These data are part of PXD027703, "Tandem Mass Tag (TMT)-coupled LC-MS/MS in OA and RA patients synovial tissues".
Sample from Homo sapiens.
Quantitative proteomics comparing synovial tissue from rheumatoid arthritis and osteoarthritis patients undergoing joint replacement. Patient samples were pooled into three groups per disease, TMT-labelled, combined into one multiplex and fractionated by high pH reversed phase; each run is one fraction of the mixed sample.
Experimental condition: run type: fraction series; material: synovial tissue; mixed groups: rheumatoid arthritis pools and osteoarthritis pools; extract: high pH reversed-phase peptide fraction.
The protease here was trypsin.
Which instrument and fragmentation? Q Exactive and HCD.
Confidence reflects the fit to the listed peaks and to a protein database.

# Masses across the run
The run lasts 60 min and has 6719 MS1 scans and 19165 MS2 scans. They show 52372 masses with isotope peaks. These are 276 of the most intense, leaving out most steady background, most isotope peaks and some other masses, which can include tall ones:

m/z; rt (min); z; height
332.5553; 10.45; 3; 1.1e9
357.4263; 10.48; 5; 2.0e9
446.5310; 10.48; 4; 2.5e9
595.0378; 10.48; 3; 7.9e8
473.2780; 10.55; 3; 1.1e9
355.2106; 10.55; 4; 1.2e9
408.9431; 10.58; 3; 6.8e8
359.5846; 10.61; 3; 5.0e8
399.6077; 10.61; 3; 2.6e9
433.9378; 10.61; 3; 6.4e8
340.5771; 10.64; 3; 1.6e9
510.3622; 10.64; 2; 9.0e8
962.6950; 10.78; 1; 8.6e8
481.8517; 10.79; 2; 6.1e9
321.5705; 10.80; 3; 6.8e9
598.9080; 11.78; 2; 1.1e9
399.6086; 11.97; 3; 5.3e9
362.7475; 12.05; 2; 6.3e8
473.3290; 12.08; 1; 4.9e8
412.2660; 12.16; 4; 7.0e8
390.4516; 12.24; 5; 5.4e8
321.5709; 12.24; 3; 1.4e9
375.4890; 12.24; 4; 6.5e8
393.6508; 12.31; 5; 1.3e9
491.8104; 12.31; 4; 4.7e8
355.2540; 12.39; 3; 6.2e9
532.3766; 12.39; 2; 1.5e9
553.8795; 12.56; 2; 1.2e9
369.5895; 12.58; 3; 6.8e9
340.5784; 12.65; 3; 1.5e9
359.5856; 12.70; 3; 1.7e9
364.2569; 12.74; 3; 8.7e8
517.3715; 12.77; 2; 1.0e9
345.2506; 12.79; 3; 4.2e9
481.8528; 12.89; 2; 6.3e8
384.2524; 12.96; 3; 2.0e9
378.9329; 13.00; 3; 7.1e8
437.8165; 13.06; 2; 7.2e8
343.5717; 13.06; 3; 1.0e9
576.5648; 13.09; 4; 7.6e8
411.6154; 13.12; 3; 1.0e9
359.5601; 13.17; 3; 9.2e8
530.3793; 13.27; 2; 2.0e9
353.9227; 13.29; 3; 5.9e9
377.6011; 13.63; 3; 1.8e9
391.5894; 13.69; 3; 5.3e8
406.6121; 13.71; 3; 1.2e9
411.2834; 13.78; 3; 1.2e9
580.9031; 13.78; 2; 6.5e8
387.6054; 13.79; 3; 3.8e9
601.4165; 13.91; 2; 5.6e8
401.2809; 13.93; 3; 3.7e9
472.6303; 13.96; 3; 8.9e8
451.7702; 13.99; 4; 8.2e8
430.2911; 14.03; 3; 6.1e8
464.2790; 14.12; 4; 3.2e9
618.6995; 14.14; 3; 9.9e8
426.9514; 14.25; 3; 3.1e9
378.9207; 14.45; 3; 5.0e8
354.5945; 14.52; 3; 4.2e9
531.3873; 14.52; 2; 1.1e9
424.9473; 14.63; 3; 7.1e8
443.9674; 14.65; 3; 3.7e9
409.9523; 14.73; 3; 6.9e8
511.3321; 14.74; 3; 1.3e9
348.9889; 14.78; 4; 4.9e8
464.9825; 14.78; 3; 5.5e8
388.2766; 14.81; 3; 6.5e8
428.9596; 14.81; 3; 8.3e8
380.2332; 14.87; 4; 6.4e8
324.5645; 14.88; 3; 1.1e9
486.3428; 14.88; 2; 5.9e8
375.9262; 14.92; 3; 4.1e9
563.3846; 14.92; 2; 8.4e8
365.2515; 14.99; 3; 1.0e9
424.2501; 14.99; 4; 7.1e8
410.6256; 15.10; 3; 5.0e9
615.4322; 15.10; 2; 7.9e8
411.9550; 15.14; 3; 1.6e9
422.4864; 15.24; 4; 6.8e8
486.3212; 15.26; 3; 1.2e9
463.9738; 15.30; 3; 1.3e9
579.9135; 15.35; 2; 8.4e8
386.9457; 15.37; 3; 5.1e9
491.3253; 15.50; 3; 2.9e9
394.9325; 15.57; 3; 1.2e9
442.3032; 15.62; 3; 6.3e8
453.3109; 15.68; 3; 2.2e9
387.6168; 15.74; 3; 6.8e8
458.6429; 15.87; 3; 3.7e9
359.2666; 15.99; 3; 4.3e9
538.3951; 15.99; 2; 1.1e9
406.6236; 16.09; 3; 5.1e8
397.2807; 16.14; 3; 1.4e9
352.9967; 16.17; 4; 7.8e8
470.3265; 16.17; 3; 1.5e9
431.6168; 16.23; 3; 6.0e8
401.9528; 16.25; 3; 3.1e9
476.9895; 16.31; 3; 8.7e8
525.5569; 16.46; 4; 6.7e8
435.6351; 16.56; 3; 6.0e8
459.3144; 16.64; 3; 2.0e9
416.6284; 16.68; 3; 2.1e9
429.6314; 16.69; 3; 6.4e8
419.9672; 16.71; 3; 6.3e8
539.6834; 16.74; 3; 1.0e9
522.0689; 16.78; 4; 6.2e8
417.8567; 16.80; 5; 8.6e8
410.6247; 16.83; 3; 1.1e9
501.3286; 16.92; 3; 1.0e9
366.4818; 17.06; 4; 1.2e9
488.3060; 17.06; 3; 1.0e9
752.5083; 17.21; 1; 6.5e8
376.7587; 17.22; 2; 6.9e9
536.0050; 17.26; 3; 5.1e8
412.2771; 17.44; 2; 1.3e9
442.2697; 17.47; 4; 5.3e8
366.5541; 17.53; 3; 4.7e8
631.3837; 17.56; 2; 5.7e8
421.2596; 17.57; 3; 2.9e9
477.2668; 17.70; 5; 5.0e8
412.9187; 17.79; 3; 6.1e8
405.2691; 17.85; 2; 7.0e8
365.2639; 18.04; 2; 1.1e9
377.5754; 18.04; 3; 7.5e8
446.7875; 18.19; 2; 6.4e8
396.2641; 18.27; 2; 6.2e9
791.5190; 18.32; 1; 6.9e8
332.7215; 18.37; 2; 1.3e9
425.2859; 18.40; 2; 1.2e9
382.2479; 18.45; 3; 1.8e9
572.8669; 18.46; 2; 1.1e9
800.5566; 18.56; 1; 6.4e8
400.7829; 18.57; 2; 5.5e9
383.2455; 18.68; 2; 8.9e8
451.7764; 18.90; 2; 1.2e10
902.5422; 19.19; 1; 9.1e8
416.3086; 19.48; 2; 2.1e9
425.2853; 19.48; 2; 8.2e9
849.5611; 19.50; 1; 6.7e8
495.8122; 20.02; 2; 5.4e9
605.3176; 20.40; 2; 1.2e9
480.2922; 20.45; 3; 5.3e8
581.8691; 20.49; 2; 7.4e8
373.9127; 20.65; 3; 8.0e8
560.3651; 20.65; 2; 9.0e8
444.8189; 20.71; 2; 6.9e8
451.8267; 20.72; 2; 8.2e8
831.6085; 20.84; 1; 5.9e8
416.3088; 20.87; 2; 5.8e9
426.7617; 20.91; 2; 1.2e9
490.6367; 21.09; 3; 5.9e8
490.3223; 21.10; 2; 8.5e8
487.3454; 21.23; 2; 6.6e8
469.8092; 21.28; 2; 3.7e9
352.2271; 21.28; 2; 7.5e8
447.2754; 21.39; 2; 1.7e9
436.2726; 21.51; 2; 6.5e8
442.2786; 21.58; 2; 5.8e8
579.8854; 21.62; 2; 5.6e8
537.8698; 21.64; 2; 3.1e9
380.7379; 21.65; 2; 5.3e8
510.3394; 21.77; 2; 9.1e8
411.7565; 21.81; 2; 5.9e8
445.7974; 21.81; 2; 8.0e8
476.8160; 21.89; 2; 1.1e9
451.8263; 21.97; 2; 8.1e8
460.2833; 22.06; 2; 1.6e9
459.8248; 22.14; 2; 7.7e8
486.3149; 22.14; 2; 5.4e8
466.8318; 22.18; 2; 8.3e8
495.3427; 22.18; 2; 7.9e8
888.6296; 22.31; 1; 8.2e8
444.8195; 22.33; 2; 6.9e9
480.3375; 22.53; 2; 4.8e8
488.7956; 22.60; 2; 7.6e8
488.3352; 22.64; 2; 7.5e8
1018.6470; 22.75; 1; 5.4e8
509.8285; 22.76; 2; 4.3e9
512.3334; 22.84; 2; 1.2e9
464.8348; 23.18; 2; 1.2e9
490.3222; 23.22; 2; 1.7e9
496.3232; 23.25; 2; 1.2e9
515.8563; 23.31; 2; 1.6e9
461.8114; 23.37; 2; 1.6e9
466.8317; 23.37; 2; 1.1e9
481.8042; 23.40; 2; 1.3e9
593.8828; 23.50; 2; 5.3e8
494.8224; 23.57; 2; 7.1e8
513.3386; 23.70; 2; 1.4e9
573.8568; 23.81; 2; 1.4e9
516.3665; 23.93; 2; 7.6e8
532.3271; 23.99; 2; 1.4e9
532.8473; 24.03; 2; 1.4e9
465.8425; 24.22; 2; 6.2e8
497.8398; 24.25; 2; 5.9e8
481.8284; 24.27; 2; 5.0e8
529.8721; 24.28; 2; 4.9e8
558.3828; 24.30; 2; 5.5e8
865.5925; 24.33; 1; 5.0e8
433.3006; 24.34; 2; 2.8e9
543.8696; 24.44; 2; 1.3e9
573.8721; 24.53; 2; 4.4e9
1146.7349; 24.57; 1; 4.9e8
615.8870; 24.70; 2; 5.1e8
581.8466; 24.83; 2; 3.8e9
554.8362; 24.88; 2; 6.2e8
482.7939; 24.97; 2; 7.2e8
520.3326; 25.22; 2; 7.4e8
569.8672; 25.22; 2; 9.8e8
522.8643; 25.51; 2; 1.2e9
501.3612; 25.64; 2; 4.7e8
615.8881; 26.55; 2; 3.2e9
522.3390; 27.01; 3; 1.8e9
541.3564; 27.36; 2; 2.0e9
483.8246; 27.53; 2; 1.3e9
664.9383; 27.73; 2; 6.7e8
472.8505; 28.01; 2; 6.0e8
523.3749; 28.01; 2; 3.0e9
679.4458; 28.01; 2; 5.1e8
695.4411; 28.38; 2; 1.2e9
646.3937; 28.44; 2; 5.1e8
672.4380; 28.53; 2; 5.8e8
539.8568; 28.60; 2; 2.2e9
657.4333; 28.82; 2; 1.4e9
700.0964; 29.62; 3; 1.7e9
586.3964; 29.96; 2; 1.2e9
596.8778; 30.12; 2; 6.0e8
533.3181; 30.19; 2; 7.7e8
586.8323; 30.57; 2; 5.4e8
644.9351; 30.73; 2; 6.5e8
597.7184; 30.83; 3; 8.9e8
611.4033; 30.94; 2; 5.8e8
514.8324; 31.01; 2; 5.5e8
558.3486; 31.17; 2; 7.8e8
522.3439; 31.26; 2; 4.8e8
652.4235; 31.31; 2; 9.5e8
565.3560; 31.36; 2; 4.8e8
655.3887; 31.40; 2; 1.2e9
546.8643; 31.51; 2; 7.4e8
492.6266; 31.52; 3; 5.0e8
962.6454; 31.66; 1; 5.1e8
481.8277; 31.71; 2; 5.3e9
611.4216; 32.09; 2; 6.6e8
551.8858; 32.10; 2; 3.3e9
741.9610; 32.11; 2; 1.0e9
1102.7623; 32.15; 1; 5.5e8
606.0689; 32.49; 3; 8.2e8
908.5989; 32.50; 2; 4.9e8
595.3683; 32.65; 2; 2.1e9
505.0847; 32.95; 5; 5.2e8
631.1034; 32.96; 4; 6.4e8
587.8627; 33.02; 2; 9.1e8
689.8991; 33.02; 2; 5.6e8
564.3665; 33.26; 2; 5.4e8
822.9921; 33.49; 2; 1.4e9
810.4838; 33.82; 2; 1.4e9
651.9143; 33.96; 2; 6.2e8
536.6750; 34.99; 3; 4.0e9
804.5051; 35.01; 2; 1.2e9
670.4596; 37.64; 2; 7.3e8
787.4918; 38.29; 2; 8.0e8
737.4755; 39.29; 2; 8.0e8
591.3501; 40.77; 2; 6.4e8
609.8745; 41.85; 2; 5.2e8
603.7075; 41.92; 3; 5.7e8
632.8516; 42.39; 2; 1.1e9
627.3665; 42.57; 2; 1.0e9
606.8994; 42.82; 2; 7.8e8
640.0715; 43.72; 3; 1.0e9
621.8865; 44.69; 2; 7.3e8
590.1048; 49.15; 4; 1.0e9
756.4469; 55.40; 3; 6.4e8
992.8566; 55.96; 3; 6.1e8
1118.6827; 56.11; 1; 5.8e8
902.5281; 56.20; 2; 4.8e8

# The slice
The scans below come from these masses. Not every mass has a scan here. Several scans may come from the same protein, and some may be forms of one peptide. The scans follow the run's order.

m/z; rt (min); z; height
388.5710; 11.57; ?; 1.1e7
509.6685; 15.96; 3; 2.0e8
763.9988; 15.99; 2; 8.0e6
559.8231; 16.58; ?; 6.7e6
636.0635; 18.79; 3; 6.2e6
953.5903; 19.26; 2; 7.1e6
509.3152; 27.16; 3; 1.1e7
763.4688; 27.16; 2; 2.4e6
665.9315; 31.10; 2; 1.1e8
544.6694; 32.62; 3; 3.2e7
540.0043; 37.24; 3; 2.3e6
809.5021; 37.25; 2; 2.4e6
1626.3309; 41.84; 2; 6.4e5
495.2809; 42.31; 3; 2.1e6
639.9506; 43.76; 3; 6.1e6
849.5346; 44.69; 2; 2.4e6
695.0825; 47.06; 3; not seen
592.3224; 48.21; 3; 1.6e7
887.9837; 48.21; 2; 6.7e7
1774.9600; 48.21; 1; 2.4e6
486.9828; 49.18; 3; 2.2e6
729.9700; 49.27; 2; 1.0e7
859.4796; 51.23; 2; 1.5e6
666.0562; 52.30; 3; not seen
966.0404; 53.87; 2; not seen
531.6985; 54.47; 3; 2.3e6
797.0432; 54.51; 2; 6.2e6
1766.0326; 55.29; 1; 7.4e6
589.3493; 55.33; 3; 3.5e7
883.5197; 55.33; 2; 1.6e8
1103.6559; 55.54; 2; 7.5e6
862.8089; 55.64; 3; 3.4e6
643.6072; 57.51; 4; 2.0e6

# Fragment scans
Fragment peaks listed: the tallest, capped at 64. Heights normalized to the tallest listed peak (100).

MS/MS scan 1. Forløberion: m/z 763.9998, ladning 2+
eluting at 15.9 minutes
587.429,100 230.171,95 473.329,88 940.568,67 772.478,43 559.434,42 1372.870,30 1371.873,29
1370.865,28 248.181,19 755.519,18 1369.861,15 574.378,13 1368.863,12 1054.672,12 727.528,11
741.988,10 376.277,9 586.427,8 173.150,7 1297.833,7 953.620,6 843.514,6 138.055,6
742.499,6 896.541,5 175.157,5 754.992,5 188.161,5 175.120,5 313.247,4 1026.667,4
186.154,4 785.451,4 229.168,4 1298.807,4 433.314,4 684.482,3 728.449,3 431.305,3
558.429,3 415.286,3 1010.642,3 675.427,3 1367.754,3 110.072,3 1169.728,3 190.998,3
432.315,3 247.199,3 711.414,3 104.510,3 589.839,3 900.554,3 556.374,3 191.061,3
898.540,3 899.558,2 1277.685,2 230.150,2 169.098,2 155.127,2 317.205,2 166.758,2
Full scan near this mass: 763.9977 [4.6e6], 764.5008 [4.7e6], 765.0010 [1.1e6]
Peak annotations:
376.277 y1 +K[TMT6plex]
473.329 y2 +P
574.378 y3 +T
675.427 y4 +T
772.478 y5 +P
843.514 y6 +A
940.568 y7 +P
587.429 b1 +[TMT6plex]-K[TMT6plex]
684.482 b2 +P
755.519 b3 +A
953.620 b5 +PT
1054.672 b6 +T
559.434 a1
727.528 a3
1026.667 a6
754.992 prec-18^2
169.098 internal PA
230.171 whole tag
Proposed peptide: [TMT6plex]-K[TMT6plex]PAPTTPK[TMT6plex]
P(correct): 0.99
Runners-up: nothing close

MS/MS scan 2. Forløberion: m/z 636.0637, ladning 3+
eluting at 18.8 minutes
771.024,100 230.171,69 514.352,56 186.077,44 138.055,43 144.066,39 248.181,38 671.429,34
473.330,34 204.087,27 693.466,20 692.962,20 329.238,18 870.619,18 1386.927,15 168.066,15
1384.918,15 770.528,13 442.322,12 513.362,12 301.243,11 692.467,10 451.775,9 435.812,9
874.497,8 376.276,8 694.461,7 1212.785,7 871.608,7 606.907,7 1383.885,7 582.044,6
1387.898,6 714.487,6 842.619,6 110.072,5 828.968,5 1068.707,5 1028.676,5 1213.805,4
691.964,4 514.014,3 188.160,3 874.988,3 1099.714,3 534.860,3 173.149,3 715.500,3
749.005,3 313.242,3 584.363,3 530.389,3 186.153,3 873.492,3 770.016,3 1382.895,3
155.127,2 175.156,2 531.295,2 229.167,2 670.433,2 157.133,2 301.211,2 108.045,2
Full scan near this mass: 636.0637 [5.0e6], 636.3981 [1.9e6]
Peak annotations:
376.276 y1 +K[TMT6plex]
473.330 y2 +P
671.429 y4 +PT
1028.676 y5 +K[TMT6plex]
1099.714 y6 +A
1212.785 y7 +L
606.907 y7^2
329.238 b1 +[TMT6plex]-V
442.322 b2 +L
513.362 b3 +A
870.619 b4 +K[TMT6plex]
435.812 b4^2
1068.707 b6 +PT
534.860 b6^2
301.243 a1
842.619 a4
138.055 HexNAc fragment
144.066 HexNAc fragment
168.066 HexNAc-2H2O
186.077 HexNAc-H2O
204.087 HexNAc
514.352 Y0^3
582.044 Y1^3
771.024 Y0^2
230.171 whole tag
Proposed peptide: [TMT6plex]-VLAK[TMT6plex]PT[Glycan:O-HexNAc1Hex1]PK[TMT6plex]
P(correct): 0.90
Runners-up: nothing close

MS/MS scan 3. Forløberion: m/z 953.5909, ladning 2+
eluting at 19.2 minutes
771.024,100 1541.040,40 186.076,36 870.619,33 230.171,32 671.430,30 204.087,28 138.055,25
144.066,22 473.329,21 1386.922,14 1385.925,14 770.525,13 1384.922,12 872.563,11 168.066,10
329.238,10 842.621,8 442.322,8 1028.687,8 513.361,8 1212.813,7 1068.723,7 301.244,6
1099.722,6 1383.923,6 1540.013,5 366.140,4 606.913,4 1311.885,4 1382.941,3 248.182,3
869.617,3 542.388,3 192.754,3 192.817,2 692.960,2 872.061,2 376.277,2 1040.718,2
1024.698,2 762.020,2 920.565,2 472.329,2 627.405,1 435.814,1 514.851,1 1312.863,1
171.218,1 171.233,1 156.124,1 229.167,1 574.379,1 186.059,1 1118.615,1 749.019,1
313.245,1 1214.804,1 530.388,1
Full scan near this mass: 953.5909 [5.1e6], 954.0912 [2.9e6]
Peak annotations:
376.277 y1 +K[TMT6plex]
473.329 y2 +P
574.379 y3 +T
671.430 y4 +P
1028.687 y5 +K[TMT6plex]
514.851 y5^2
1099.722 y6 +A
1212.813 y7 +L
606.913 y7^2
329.238 b1 +[TMT6plex]-V
442.322 b2 +L
513.361 b3 +A
870.619 b4 +K[TMT6plex]
435.814 b4^2
1068.723 b6 +PT
301.244 a1
842.621 a4
138.055 HexNAc fragment
144.066 HexNAc fragment
168.066 HexNAc-2H2O
186.076 HexNAc-H2O
204.087 HexNAc
366.140 HexHexNAc
771.024 Y0^2
872.563 Y1^2
1541.040 Y0
542.388 internal LAK[TMT6plex]
627.405 internal AK[TMT6plex]PT
230.171 whole tag
Proposed peptide: [TMT6plex]-VLAK[TMT6plex]PT[Glycan:O-HexNAc1Hex1]PK[TMT6plex]
P(correct): 0.90
Runners-up: nothing close

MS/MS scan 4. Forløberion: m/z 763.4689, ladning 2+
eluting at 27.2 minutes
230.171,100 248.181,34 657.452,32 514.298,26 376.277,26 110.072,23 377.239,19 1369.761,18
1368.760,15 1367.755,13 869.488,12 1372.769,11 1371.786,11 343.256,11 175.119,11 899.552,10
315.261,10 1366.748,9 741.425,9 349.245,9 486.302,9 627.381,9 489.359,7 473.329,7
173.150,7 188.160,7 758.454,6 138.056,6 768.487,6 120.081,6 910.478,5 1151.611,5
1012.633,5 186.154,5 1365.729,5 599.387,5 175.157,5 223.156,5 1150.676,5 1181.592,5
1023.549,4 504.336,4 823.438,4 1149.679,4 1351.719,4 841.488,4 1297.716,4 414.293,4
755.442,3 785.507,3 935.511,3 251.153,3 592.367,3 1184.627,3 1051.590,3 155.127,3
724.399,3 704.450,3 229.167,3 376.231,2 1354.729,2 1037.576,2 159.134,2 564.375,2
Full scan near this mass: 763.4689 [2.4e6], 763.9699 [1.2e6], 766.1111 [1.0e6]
Peak annotations:
376.277 y1 +K[TMT6plex]
489.359 y2 +L
657.452 y4 +PA
785.507 y5 +Q
899.552 y6 +N
1012.633 y7 +I
377.239 b1 +[TMT6plex]-F
514.298 b2 +H
627.381 b3 +I
741.425 b4 +N
869.488 b5 +Q
1037.576 b7 +PA
768.487 y5-17
724.399 b4-17
349.245 a1
486.302 a2
599.387 a3
841.488 a5
110.072 imm H
120.081 imm F
230.171 whole tag
Proposed peptide: [TMT6plex]-FHINQPALK[TMT6plex]
P(correct): 0.99
Runners-up: nothing close

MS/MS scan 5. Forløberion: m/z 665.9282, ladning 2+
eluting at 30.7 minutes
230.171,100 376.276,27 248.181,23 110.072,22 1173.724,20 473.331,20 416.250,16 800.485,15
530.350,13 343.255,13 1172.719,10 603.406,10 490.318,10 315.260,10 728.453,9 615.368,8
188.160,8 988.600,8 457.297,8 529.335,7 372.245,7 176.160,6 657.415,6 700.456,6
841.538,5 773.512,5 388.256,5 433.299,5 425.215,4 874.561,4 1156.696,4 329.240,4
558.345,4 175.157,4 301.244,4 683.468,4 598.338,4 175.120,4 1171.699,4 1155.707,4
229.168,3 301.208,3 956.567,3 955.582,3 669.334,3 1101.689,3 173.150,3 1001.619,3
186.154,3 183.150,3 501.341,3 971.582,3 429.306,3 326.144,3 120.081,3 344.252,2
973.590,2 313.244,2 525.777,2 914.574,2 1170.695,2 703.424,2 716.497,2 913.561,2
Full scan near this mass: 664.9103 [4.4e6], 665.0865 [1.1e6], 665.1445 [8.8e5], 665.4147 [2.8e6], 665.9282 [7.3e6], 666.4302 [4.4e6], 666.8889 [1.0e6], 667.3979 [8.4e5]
Peak annotations:
376.276 y1 +K[TMT6plex]
490.318 y2 +N
603.406 y3 +L
716.497 y4 +I
773.512 y5 +G
874.561 y6 +T
988.600 y7 +N
343.255 b1 +[TMT6plex]-L
457.297 b2 +N
558.345 b3 +T
615.368 b4 +G
728.453 b5 +I
841.538 b6 +L
955.582 b7 +N
971.582 y7-17
598.338 b4-17
315.260 a1
429.306 a2
530.350 a3
700.456 a5
657.415 prec-17^2
230.171 whole tag
Proposed peptide: [TMT6plex]-LNTGILNK[TMT6plex]
P(correct): 0.99
Runners-up: nothing close

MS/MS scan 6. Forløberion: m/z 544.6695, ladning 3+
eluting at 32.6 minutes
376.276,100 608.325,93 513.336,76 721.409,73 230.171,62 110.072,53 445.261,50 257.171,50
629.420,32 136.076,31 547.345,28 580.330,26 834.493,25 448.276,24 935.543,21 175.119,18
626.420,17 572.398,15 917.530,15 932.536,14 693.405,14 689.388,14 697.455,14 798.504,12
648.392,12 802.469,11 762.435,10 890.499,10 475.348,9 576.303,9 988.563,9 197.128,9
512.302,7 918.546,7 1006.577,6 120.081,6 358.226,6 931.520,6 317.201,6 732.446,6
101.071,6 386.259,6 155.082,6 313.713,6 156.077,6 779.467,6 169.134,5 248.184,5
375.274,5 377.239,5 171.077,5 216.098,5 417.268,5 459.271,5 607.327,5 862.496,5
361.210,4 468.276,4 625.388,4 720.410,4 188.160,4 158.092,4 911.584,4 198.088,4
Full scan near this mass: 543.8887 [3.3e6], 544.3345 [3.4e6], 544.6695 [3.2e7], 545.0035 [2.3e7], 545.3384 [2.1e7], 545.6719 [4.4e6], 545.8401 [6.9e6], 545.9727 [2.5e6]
Peak annotations:
376.276 y1 +K[TMT6plex]
513.336 y2 +H
257.171 y2^2
626.420 y3 +I
313.713 y3^2
697.455 y4 +A
798.504 y5 +T
911.584 y6 +L
317.201 b1 +[TMT6plex]-S
445.261 b2 +Q
608.325 b3 +Y
721.409 b4 +L
834.493 b5 +L
935.543 b6 +T
1006.577 b7 +A
917.530 b6-18
988.563 b7-18
417.268 a2
580.330 a3
101.071 imm Q
110.072 imm H
136.076 imm Y
230.171 whole tag
Proposed peptide: [TMT6plex]-SQYLLTAIHK[TMT6plex]
P(correct): 0.99
Runners-up: nothing close

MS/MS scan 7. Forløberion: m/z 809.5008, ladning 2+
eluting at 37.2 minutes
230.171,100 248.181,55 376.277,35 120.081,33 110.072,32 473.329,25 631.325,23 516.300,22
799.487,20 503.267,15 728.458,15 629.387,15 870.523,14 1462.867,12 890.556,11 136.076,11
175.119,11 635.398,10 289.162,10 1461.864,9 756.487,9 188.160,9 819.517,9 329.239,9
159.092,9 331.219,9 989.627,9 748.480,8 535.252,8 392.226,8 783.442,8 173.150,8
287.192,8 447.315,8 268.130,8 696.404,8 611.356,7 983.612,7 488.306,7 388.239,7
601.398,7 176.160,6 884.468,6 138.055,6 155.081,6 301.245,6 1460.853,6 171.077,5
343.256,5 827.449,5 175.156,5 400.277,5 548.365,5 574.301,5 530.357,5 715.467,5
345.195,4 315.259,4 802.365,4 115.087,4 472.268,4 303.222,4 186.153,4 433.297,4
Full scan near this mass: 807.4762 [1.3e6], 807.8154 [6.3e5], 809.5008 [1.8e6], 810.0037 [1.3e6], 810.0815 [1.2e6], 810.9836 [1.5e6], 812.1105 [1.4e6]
Peak annotations:
376.277 y1 +K[TMT6plex]
447.315 y2 +A
548.365 y3 +T
635.398 y4 +S
748.480 y5 +L
819.517 y6 +A
890.556 y7 +A
989.627 y8 +V
331.219 b1 +[TMT6plex]-T
388.239 b2 +G
516.300 b3 +Q
629.387 b4 +I
728.458 b5 +V
799.487 b6 +A
870.523 b7 +A
983.612 b8 +L
530.357 y3-18
303.222 a1
488.306 a3
230.171 whole tag
Proposed peptide: [TMT6plex]-TGQIVAALSTAK[TMT6plex]
P(correct): 0.99
Runners-up: nothing close

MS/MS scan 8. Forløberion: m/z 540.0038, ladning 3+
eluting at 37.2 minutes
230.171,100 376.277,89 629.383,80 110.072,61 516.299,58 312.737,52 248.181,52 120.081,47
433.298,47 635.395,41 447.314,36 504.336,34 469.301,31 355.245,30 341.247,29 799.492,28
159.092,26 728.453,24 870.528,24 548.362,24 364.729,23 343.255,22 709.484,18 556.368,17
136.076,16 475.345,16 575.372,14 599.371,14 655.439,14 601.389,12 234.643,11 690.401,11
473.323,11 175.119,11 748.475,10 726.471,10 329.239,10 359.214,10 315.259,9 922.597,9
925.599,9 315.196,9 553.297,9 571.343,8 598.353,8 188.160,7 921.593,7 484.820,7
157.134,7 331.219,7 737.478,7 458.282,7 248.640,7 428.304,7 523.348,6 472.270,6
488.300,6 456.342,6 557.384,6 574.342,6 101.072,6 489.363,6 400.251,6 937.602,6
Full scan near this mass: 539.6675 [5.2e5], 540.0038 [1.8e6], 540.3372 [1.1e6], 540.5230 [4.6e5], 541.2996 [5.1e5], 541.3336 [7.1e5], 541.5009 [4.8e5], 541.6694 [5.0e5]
Same neutral mass as scan 7, in a different charge state and at about the same time. Shared peaks include that scan's b5, b6, b7, y1, y2, y3, y4 and y5.
Peak annotations:
376.277 y1 +K[TMT6plex]
447.314 y2 +A
548.362 y3 +T
635.395 y4 +S
748.475 y5 +L
331.219 b1 +[TMT6plex]-T
516.299 b3 +GQ
629.383 b4 +I
728.453 b5 +V
799.492 b6 +A
870.528 b7 +A
488.300 a3
601.389 a4
101.072 imm Q
230.171 whole tag
Proposed peptide: [TMT6plex]-TGQIVAALSTAK[TMT6plex]
P(correct): 0.99
Runners-up: nothing close

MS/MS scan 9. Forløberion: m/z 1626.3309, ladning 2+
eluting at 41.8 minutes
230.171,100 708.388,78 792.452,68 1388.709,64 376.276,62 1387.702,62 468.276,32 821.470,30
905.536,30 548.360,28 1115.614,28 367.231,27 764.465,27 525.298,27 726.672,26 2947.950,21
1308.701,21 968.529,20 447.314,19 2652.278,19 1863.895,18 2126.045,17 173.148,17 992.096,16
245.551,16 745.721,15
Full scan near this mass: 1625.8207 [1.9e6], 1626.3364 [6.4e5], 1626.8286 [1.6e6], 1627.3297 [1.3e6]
Peak annotations:
376.276 y1 +K[TMT6plex]
447.314 y2 +A
548.360 y3 +T
708.388 y4 +C[Carbamidomethyl]
821.470 y5 +I
968.529 y6 +F
1115.614 y7 +F
1387.702 y10 +GSQ
367.231 b1 +[TMT6plex]-H
468.276 b2 +T
525.298 b3 +G
792.452 b6 +PGI
905.536 b7 +L
1308.701 b11
1863.895 b17
764.465 a6
230.171 whole tag
1388.709 y10 iso1
Proposed peptide: [TMT6plex]-HTGPGILSMANAGPNTN[Deamidated]GSQFFIC[Carbamidomethyl]TAK[TMT6plex] isolated at M+1
P(correct): 0.90
Runners-up: nothing close

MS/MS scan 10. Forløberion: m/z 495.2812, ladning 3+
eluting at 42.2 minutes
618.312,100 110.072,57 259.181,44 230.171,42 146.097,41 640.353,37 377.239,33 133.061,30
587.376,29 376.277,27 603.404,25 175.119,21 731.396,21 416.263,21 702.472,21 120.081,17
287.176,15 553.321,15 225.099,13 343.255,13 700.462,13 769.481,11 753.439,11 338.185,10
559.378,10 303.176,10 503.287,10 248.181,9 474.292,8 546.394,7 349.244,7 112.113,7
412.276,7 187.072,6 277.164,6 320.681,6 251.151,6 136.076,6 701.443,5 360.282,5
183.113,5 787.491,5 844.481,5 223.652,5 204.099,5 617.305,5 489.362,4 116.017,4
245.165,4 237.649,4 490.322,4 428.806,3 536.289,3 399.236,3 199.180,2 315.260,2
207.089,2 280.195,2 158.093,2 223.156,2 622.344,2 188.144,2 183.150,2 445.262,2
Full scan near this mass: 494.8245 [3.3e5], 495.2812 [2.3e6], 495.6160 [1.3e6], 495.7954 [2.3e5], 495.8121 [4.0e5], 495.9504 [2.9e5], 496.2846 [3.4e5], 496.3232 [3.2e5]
Peak annotations:
175.119 y1 +R
303.176 y2 +Q
416.263 y3 +L
553.321 y4 +H
277.164 y4^2
640.353 y5 +S
320.681 y5^2
753.439 y6 +L
343.255 b1 +[TMT6plex]-L
503.287 b2 +C[Carbamidomethyl]
618.312 b3 +D
731.396 b4 +L
844.481 b5 +L
158.093 y1-17
399.236 y3-17
536.289 y4-17
622.344 y5-18
315.260 a1
338.185 internal LSH
110.072 imm H
230.171 whole tag
Proposed peptide: [TMT6plex]-LC[Carbamidomethyl]DLLSHLQR
P(correct): 0.99
Runners-up: nothing close

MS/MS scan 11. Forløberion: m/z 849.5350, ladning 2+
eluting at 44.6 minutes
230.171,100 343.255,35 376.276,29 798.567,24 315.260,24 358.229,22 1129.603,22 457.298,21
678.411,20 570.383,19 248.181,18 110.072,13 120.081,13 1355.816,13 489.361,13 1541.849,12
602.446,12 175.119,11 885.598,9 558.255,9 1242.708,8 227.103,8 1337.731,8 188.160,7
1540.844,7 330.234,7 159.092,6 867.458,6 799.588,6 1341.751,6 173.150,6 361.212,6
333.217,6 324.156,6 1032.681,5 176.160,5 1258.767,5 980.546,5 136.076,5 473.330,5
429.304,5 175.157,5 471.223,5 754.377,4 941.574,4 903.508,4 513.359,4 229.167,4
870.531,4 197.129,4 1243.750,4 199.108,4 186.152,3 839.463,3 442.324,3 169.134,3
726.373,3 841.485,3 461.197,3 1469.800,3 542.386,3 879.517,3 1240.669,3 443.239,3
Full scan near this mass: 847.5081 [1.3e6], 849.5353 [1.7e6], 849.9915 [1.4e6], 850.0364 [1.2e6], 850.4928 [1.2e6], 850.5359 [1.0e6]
Peak annotations:
376.276 y1 +K[TMT6plex]
489.361 y2 +I
602.446 y3 +I
798.567 y5 +PV
885.598 y6 +S
1258.767 y9 +PEF
1355.816 y10 +P
678.411 y10^2
343.255 b1 +[TMT6plex]-L
315.260 a1
324.156 internal PPE
471.223 internal PPEF
558.255 internal PPEFS
120.081 imm F
230.171 whole tag
Proposed peptide: [TMT6plex]-LPPEFSPVIIK[TMT6plex]
P(correct): 0.99
Runners-up: nothing close
Further peaks fit a co-eluting peptide: [TMT6plex]-QVIPETLLSWQR, charge 2, m/z 849.99; its peaks: y1 175.119, b2 457.298, b3 570.383, y7 903.508, y9 1129.603, y11 1341.751

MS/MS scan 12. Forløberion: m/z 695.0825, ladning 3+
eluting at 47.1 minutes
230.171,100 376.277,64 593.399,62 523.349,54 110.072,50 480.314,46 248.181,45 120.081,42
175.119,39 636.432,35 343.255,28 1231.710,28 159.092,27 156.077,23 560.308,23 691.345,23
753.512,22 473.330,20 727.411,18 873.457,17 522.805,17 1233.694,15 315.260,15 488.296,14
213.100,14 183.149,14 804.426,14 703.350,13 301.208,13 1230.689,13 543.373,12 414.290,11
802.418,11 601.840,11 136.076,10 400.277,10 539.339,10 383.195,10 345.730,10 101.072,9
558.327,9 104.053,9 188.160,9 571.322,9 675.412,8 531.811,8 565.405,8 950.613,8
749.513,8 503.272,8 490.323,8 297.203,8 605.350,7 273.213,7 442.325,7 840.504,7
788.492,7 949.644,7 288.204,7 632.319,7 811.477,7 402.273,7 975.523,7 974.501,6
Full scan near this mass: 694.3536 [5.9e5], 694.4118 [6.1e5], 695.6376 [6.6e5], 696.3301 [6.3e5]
Peak annotations:
376.277 y1 +K[TMT6plex]
523.349 y2 +F
636.432 y3 +L
749.513 y4 +L
343.255 b1 +[TMT6plex]-L
480.314 b2 +H
593.399 b3 +L
297.203 b3^2
345.730 b4^2 +P
402.273 b5^2 +I
488.296 b7^2 +GD
531.811 b8^2 +S
522.805 b8-18^2
558.327 b9-18^2
601.840 b10-18^2
315.260 a1
565.405 a3
383.195 internal PIGD
110.072 imm H
120.081 imm F
230.171 whole tag
Proposed peptide: [TMT6plex]-LHLPIGDSASNLLFK[TMT6plex]
P(correct): 0.99
Runners-up: nothing close

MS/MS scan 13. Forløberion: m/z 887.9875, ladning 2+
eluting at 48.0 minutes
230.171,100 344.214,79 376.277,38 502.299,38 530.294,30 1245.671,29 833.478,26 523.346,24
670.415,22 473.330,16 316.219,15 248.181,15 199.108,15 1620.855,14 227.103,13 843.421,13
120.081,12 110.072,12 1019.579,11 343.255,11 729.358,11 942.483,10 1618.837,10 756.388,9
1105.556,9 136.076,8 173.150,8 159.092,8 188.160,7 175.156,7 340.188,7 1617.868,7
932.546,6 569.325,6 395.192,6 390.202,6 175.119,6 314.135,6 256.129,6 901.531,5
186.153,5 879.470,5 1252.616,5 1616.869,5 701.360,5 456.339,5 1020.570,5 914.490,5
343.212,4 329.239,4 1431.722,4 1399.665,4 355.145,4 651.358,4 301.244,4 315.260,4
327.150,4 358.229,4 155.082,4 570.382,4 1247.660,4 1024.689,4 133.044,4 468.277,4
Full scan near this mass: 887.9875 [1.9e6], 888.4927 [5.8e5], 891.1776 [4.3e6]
Peak annotations:
376.277 y1 +K[TMT6plex]
523.346 y2 +F
670.415 y3 +F
833.478 y4 +Y
932.546 y5 +V
1019.579 y6 +S
1245.671 y8 +PE
344.214 b1 +[TMT6plex]-N
530.294 b2 +W
756.388 b4 +PE
843.421 b5 +S
942.483 b6 +V
1105.556 b7 +Y
1252.616 b8 +F
316.219 a1
502.299 a2
914.490 a6
879.470 prec-17^2
199.108 internal PE-28
227.103 internal PE
314.135 internal PES
120.081 imm F
136.076 imm Y
159.092 imm W
230.171 whole tag
Proposed peptide: [TMT6plex]-NWPESVYFFK[TMT6plex]
P(correct): 0.99
Runners-up: nothing close

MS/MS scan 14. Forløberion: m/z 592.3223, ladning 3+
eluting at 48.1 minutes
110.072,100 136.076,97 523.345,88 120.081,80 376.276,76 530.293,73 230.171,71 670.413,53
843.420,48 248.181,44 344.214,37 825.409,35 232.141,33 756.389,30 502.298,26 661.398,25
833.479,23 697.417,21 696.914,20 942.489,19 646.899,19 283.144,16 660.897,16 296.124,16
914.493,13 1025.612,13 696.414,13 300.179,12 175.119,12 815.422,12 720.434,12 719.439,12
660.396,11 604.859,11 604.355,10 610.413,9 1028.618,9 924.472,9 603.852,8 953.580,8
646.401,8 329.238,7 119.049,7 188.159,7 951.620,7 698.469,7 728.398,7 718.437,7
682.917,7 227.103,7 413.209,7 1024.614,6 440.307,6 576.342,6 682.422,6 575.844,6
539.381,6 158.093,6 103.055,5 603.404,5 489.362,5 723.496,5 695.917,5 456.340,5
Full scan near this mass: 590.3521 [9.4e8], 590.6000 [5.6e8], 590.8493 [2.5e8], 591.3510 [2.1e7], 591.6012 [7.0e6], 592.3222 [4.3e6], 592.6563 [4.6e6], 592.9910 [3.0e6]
Same neutral mass as scan 13, in a different charge state and at about the same time. Recurring here: that scan's b2, b4, b5, b6, y1, y2, y3 and y4.
Peak annotations:
376.276 y1 +K[TMT6plex]
523.345 y2 +F
670.413 y3 +F
833.479 y4 +Y
344.214 b1 +[TMT6plex]-N
530.293 b2 +W
756.389 b4 +PE
843.420 b5 +S
942.489 b6 +V
825.409 b5-18
924.472 b6-18
502.298 a2
728.398 a4
815.422 a5
914.493 a6
227.103 internal PE
120.081 imm F
136.076 imm Y
230.171 whole tag
Proposed peptide: [TMT6plex]-NWPESVYFFK[TMT6plex]
P(correct): 0.99
Runners-up: nothing close

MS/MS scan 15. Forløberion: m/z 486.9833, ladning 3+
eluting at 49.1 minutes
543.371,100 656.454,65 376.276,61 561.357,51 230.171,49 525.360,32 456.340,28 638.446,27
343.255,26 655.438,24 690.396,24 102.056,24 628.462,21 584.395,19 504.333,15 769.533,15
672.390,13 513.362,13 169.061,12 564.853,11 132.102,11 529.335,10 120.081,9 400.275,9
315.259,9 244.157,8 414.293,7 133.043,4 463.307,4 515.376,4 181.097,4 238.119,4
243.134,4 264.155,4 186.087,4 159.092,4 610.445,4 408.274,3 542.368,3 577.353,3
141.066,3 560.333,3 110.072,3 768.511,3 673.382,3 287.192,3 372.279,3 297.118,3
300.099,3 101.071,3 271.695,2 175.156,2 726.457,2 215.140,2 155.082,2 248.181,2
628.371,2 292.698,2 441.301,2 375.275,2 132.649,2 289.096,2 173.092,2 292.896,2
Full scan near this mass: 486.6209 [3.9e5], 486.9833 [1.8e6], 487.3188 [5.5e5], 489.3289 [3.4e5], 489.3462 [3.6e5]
Peak annotations:
376.276 y1 +K[TMT6plex]
504.333 y2 +Q
561.357 y3 +G
690.396 y4 +E
343.255 b1 +[TMT6plex]-I
456.340 b2 +L
543.371 b3 +S
656.454 b4 +L
769.533 b5 +L
244.157 y2-17^2
672.390 y4-18
525.360 b3-18
638.446 b4-18
315.259 a1
515.376 a3
628.462 a4
186.087 internal GQ
215.140 internal LE-28
243.134 internal LE
101.071 imm Q
102.056 imm E
230.171 whole tag
Proposed peptide: [TMT6plex]-ILSLLEGQK[TMT6plex]
P(correct): 0.99
Runners-up: nothing close

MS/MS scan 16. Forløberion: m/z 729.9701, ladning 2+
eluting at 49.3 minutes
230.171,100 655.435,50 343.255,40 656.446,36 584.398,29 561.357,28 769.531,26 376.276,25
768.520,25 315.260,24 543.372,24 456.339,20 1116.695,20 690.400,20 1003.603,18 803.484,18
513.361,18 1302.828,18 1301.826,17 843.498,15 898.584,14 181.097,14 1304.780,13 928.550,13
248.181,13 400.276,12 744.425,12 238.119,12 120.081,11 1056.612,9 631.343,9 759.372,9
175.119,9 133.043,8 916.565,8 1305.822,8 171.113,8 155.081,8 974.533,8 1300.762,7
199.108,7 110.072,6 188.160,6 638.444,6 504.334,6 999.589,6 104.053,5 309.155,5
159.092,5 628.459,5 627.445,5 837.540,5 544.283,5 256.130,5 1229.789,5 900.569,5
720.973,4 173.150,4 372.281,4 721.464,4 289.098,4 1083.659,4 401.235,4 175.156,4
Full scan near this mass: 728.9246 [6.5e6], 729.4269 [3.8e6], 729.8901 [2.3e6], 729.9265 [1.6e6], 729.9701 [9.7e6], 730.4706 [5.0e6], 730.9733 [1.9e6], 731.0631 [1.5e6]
Same neutral mass as scan 15, in a different charge state and at about the same time. The peaks in common include scan 15's b1, b2, b3, y1, y2, y3 and y4.
Peak annotations:
376.276 y1 +K[TMT6plex]
504.334 y2 +Q
561.357 y3 +G
690.400 y4 +E
803.484 y5 +L
916.565 y6 +L
1003.603 y7 +S
1116.695 y8 +L
343.255 b1 +[TMT6plex]-I
456.339 b2 +L
543.372 b3 +S
898.584 b6 +LLE
1083.659 b8 +GQ
638.444 b4-18
315.260 a1
230.171 whole tag
Proposed peptide: [TMT6plex]-ILSLLEGQK[TMT6plex]
P(correct): 0.99
Runners-up: nothing close

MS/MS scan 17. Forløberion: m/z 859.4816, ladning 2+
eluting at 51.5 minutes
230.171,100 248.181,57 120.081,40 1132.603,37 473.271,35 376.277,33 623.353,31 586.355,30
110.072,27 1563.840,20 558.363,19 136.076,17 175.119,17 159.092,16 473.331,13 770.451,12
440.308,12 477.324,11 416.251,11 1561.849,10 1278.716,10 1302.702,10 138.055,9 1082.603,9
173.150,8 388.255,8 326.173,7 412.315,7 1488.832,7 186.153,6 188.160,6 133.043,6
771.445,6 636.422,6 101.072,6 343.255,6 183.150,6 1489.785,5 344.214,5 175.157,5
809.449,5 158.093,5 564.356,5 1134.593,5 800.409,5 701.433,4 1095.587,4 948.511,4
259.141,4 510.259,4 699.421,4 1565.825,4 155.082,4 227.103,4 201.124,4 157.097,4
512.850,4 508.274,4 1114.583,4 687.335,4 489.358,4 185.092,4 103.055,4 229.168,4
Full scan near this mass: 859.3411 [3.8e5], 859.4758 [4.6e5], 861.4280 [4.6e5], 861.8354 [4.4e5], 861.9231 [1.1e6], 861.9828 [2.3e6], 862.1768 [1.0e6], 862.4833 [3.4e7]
Peak annotations:
175.119 y1 +R
623.353 y5
948.511 y8 +PID
1132.603 y10 +PS
1302.702 y12 +GI
416.251 b1 +[TMT6plex]-W
473.271 b2 +G
586.355 b3 +I
770.451 b5 +PS
158.093 y1-17
259.141 y2-17
1114.583 y10-18
388.255 a1
558.363 a3
326.173 internal PID
510.259 internal PSPID
120.081 imm F
159.092 imm W
230.171 whole tag
Proposed peptide: [TMT6plex]-WGIPSPIDTVFTR
P(correct): 0.99
Runners-up: nothing close

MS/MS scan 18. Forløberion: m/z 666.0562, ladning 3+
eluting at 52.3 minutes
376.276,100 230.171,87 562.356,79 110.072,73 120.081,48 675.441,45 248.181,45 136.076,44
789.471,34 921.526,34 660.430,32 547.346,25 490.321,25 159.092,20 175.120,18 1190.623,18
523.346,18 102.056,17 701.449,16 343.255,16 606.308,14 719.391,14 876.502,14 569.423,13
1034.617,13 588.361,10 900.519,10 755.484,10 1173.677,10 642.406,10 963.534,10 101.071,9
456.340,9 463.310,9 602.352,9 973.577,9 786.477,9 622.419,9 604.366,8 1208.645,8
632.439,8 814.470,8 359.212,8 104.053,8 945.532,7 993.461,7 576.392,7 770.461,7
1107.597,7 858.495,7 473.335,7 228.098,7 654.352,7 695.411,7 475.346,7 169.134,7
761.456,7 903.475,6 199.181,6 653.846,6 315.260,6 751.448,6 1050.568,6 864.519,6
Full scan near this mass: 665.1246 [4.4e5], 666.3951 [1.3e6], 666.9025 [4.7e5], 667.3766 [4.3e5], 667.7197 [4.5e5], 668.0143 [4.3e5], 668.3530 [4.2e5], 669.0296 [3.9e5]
Peak annotations:
376.276 y1 +K[TMT6plex]
562.356 y2 +W
675.441 y3 +L
343.255 b1 +[TMT6plex]-L
490.321 b2 +F
547.346 b3 +G
660.430 b4 +I
789.471 b5 +E
876.502 b6 +S
963.534 b7 +S
1050.568 b8 +S
1107.597 b9 +G
1208.645 b10 +T
858.495 b6-18
945.532 b7-18
1190.623 b10-18
315.260 a1
632.439 a4
102.056 imm E
120.081 imm F
159.092 imm W
230.171 whole tag
Proposed peptide: [TMT6plex]-LFGIESSSGTILWK[TMT6plex]
P(correct): 0.99
Runners-up: nothing close

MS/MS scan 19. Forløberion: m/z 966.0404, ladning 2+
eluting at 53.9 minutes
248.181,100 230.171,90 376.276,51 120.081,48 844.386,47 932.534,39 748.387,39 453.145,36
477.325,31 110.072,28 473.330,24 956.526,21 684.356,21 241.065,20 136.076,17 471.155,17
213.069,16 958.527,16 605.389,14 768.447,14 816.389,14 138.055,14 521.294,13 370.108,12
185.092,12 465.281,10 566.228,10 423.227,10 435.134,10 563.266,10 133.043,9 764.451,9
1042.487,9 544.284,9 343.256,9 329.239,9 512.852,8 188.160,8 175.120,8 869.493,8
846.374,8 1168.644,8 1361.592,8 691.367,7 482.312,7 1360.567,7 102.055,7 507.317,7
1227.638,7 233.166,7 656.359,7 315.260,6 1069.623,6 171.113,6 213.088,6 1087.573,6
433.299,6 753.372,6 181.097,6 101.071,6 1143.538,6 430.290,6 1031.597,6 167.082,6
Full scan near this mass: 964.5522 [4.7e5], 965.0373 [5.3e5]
Peak annotations: none
Proposed peptide: no reliable match

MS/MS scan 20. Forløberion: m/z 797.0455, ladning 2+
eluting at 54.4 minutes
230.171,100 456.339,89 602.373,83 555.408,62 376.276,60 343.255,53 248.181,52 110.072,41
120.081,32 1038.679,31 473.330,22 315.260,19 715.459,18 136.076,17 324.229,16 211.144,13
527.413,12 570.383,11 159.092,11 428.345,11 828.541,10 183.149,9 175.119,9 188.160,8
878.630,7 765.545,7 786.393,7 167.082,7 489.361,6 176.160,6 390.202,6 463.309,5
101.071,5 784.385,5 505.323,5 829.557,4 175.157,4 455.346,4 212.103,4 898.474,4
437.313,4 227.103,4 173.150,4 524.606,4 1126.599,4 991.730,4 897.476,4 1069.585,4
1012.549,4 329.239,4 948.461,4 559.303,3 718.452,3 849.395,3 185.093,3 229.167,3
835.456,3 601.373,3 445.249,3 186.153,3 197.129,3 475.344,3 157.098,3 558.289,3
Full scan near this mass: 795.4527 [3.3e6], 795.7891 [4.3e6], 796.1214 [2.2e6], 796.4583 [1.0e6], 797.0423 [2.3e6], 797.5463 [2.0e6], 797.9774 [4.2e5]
Peak annotations:
376.276 y1 +K[TMT6plex]
505.323 y2 +E
602.373 y3 +P
715.459 y4 +L
828.541 y5 +L
1038.679 y7 +PI
343.255 b1 +[TMT6plex]-L
456.339 b2 +L
555.408 b3 +V
765.545 b5 +PI
878.630 b6 +L
315.260 a1
428.345 a2
527.413 a3
183.149 internal PI-28
197.129 internal VP
211.144 internal PI
227.103 internal PE
324.229 internal PIL
437.313 internal PILL
230.171 whole tag
Proposed peptide: [TMT6plex]-LLVPILLPEK[TMT6plex]
P(correct): 0.99
Runners-up: nothing close

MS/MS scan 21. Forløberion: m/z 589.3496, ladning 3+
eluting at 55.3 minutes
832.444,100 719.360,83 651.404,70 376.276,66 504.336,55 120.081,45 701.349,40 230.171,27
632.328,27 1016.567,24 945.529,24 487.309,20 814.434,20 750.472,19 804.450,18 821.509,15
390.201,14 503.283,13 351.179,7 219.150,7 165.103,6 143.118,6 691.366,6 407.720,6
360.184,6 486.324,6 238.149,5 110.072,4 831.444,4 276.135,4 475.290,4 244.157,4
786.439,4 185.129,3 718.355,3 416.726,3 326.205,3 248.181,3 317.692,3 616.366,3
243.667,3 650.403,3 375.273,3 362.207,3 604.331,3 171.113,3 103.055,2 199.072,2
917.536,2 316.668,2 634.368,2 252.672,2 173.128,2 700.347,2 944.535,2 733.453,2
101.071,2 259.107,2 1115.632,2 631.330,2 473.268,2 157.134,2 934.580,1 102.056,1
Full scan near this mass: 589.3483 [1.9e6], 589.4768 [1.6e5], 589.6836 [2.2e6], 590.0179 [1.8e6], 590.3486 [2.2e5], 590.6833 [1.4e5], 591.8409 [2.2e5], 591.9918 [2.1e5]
Peak annotations:
376.276 y1 +K[TMT6plex]
504.336 y2 +Q
252.672 y2^2
651.404 y3 +F
326.205 y3^2
750.472 y4 +V
821.509 y5 +A
390.201 b1 +[TMT6plex]-C[Carbamidomethyl]
503.283 b2 +I
632.328 b3 +E
719.360 b4 +S
832.444 b5 +L
945.529 b6 +I
1016.567 b7 +A
1115.632 b8 +V
486.324 y2-18
487.309 y2-17
244.157 y2-17^2
317.692 y3-17^2
733.453 y4-17
701.349 b4-18
814.434 b5-18
362.207 a1
475.290 a2
604.331 a3
691.366 a4
804.450 a5
917.536 a6
143.118 internal AV-28
157.134 internal IA-28
171.113 internal AV
185.129 internal IA
276.135 internal FQ
101.071 imm Q
102.056 imm E
120.081 imm F
230.171 whole tag
Proposed peptide: [TMT6plex]-C[Carbamidomethyl]IESLIAVFQK[TMT6plex]
P(correct): 0.99
Runners-up: nothing close

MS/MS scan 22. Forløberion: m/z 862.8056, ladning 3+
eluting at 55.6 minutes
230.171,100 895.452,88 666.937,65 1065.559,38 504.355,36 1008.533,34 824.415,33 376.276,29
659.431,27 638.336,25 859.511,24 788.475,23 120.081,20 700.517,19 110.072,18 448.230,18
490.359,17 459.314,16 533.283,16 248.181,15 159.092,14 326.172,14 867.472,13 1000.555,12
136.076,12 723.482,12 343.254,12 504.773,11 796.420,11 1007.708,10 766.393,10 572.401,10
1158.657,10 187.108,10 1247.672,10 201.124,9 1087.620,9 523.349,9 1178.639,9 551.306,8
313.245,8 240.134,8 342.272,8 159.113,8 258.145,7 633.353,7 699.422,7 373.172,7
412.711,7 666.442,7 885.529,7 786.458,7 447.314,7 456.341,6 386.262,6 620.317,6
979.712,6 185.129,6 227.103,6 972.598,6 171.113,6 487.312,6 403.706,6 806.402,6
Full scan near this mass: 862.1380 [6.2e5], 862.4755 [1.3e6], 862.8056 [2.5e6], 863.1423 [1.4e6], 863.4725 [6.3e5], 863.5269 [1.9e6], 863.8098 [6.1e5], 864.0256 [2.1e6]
Peak annotations:
376.276 y1 +K[TMT6plex]
551.306 b3 +[TMT6plex]-GYT
638.336 b4 +S
824.415 b5 +W
895.452 b6 +A
1008.533 b7 +I
1065.559 b8 +G
1178.639 b9 +L
459.314 y2-64
572.401 y3-64
659.431 y4-64
788.475 y5-64
859.511 y6-64
972.598 y7-64
1087.620 y8-64
1158.657 y9-64
806.402 b5-18
1247.672 b10-18
796.420 a5
240.134 internal GLS-18
258.145 internal GLS
373.172 internal SVAD
136.076 imm Y
159.092 imm W
230.171 whole tag
Proposed peptide: [TMT6plex]-GYTSWAIGLSVADLAESIM[Oxidation]K[TMT6plex]
P(correct): 0.90
Runners-up: nothing close

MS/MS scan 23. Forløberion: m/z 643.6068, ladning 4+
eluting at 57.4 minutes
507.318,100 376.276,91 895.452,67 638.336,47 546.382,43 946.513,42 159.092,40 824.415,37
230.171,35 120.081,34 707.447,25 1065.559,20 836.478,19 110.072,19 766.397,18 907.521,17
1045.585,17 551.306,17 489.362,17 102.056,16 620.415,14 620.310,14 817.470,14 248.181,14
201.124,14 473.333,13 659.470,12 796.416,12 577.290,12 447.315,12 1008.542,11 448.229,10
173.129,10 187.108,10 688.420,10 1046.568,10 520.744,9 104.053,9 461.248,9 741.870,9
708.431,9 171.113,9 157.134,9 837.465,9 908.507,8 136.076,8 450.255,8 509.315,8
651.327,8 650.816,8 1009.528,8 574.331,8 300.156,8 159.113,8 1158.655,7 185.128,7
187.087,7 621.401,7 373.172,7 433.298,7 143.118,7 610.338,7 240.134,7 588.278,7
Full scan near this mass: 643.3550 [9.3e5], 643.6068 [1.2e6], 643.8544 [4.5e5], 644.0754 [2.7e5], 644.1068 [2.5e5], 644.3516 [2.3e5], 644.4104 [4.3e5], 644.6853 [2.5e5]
Peak annotations:
376.276 y1 +K[TMT6plex]
507.318 y2 +M
836.478 y5 +ESI
907.521 y6 +A
450.255 b2 +[TMT6plex]-GY
551.306 b3 +T
638.336 b4 +S
824.415 b5 +W
895.452 b6 +A
1008.542 b7 +I
1065.559 b8 +G
610.338 a4
796.416 a5
143.118 internal IG-28
157.134 internal AI-28
159.113 internal SV-28
171.113 internal IG
173.129 internal LS-28
185.128 internal AI
187.108 internal SV
201.124 internal LS
300.156 internal ADL
373.172 internal SVAD
102.056 imm E
104.053 imm M
136.076 imm Y
159.092 imm W
230.171 whole tag
Proposed peptide: [TMT6plex]-GYTSWAIGLSVADLAESIMK[TMT6plex] isolated at M+1
P(correct): 0.99
Runners-up: nothing close

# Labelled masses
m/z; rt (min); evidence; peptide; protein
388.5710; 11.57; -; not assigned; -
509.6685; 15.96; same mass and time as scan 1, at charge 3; [TMT6plex]-K[TMT6plex]PAPTTPK[TMT6plex]; PRG4
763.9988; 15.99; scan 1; [TMT6plex]-K[TMT6plex]PAPTTPK[TMT6plex]; PRG4
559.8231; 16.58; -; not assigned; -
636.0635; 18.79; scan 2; [TMT6plex]-VLAK[TMT6plex]PT[Glycan:O-HexNAc1Hex1]PK[TMT6plex]; PRG4
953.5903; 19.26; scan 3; [TMT6plex]-VLAK[TMT6plex]PT[Glycan:O-HexNAc1Hex1]PK[TMT6plex]; PRG4
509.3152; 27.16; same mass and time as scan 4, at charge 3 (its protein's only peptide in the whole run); [TMT6plex]-FHINQPALK[TMT6plex]; ATAD1 (rests on one peptide)
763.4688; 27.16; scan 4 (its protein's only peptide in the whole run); [TMT6plex]-FHINQPALK[TMT6plex]; ATAD1 (rests on one peptide)
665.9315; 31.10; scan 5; [TMT6plex]-LNTGILNK[TMT6plex]; TOP1
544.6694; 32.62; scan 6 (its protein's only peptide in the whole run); [TMT6plex]-SQYLLTAIHK[TMT6plex]; SFRP1 (rests on one peptide)
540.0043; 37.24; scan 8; [TMT6plex]-TGQIVAALSTAK[TMT6plex]; PRG4
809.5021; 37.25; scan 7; [TMT6plex]-TGQIVAALSTAK[TMT6plex]; PRG4
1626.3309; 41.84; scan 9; [TMT6plex]-HTGPGILSMANAGPNTN[Deamidated]GSQFFIC[Carbamidomethyl]TAK[TMT6plex] isolated at M+1; PPIA
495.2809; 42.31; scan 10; [TMT6plex]-LC[Carbamidomethyl]DLLSHLQR; CARD19 (or a close relative)
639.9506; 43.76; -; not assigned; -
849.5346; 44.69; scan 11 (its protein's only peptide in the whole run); [TMT6plex]-LPPEFSPVIIK[TMT6plex]; FAM120A (rests on one peptide)
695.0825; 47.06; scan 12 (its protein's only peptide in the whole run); [TMT6plex]-LHLPIGDSASNLLFK[TMT6plex]; CTPS2 (rests on one peptide)
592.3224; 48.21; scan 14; [TMT6plex]-NWPESVYFFK[TMT6plex]; PRG4
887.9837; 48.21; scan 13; [TMT6plex]-NWPESVYFFK[TMT6plex]; PRG4
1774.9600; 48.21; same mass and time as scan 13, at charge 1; [TMT6plex]-NWPESVYFFK[TMT6plex]; PRG4
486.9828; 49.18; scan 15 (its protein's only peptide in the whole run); [TMT6plex]-ILSLLEGQK[TMT6plex]; ALDH3A2 (rests on one peptide)
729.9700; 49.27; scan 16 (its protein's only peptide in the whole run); [TMT6plex]-ILSLLEGQK[TMT6plex]; ALDH3A2 (rests on one peptide)
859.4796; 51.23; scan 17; [TMT6plex]-WGIPSPIDTVFTR; PRG4
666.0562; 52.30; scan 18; [TMT6plex]-LFGIESSSGTILWK[TMT6plex]; EMC1
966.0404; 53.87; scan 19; not assigned; -
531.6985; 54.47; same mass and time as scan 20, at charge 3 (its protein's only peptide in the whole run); [TMT6plex]-LLVPILLPEK[TMT6plex]; MPDU1 (rests on one peptide)
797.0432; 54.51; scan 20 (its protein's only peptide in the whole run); [TMT6plex]-LLVPILLPEK[TMT6plex]; MPDU1 (rests on one peptide)
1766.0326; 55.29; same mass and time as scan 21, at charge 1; [TMT6plex]-C[Carbamidomethyl]IESLIAVFQK[TMT6plex]; S100A11
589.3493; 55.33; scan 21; [TMT6plex]-C[Carbamidomethyl]IESLIAVFQK[TMT6plex]; S100A11
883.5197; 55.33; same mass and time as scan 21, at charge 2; [TMT6plex]-C[Carbamidomethyl]IESLIAVFQK[TMT6plex]; S100A11
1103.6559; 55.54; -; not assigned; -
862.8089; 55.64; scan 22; [TMT6plex]-GYTSWAIGLSVADLAESIM[Oxidation]K[TMT6plex]; LDHA
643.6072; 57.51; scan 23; [TMT6plex]-GYTSWAIGLSVADLAESIMK[TMT6plex] isolated at M+1; LDHA

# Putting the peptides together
- Scans 1, 2, 3, 7, 8, 13, 14 and 17: 5 peptides of Proteoglycan 4 (PRG4, Q92954). These scans cover residues 327-334, 442-449, 1189-1201, 1240-1251 and 1254-1263 of its 1404 residues.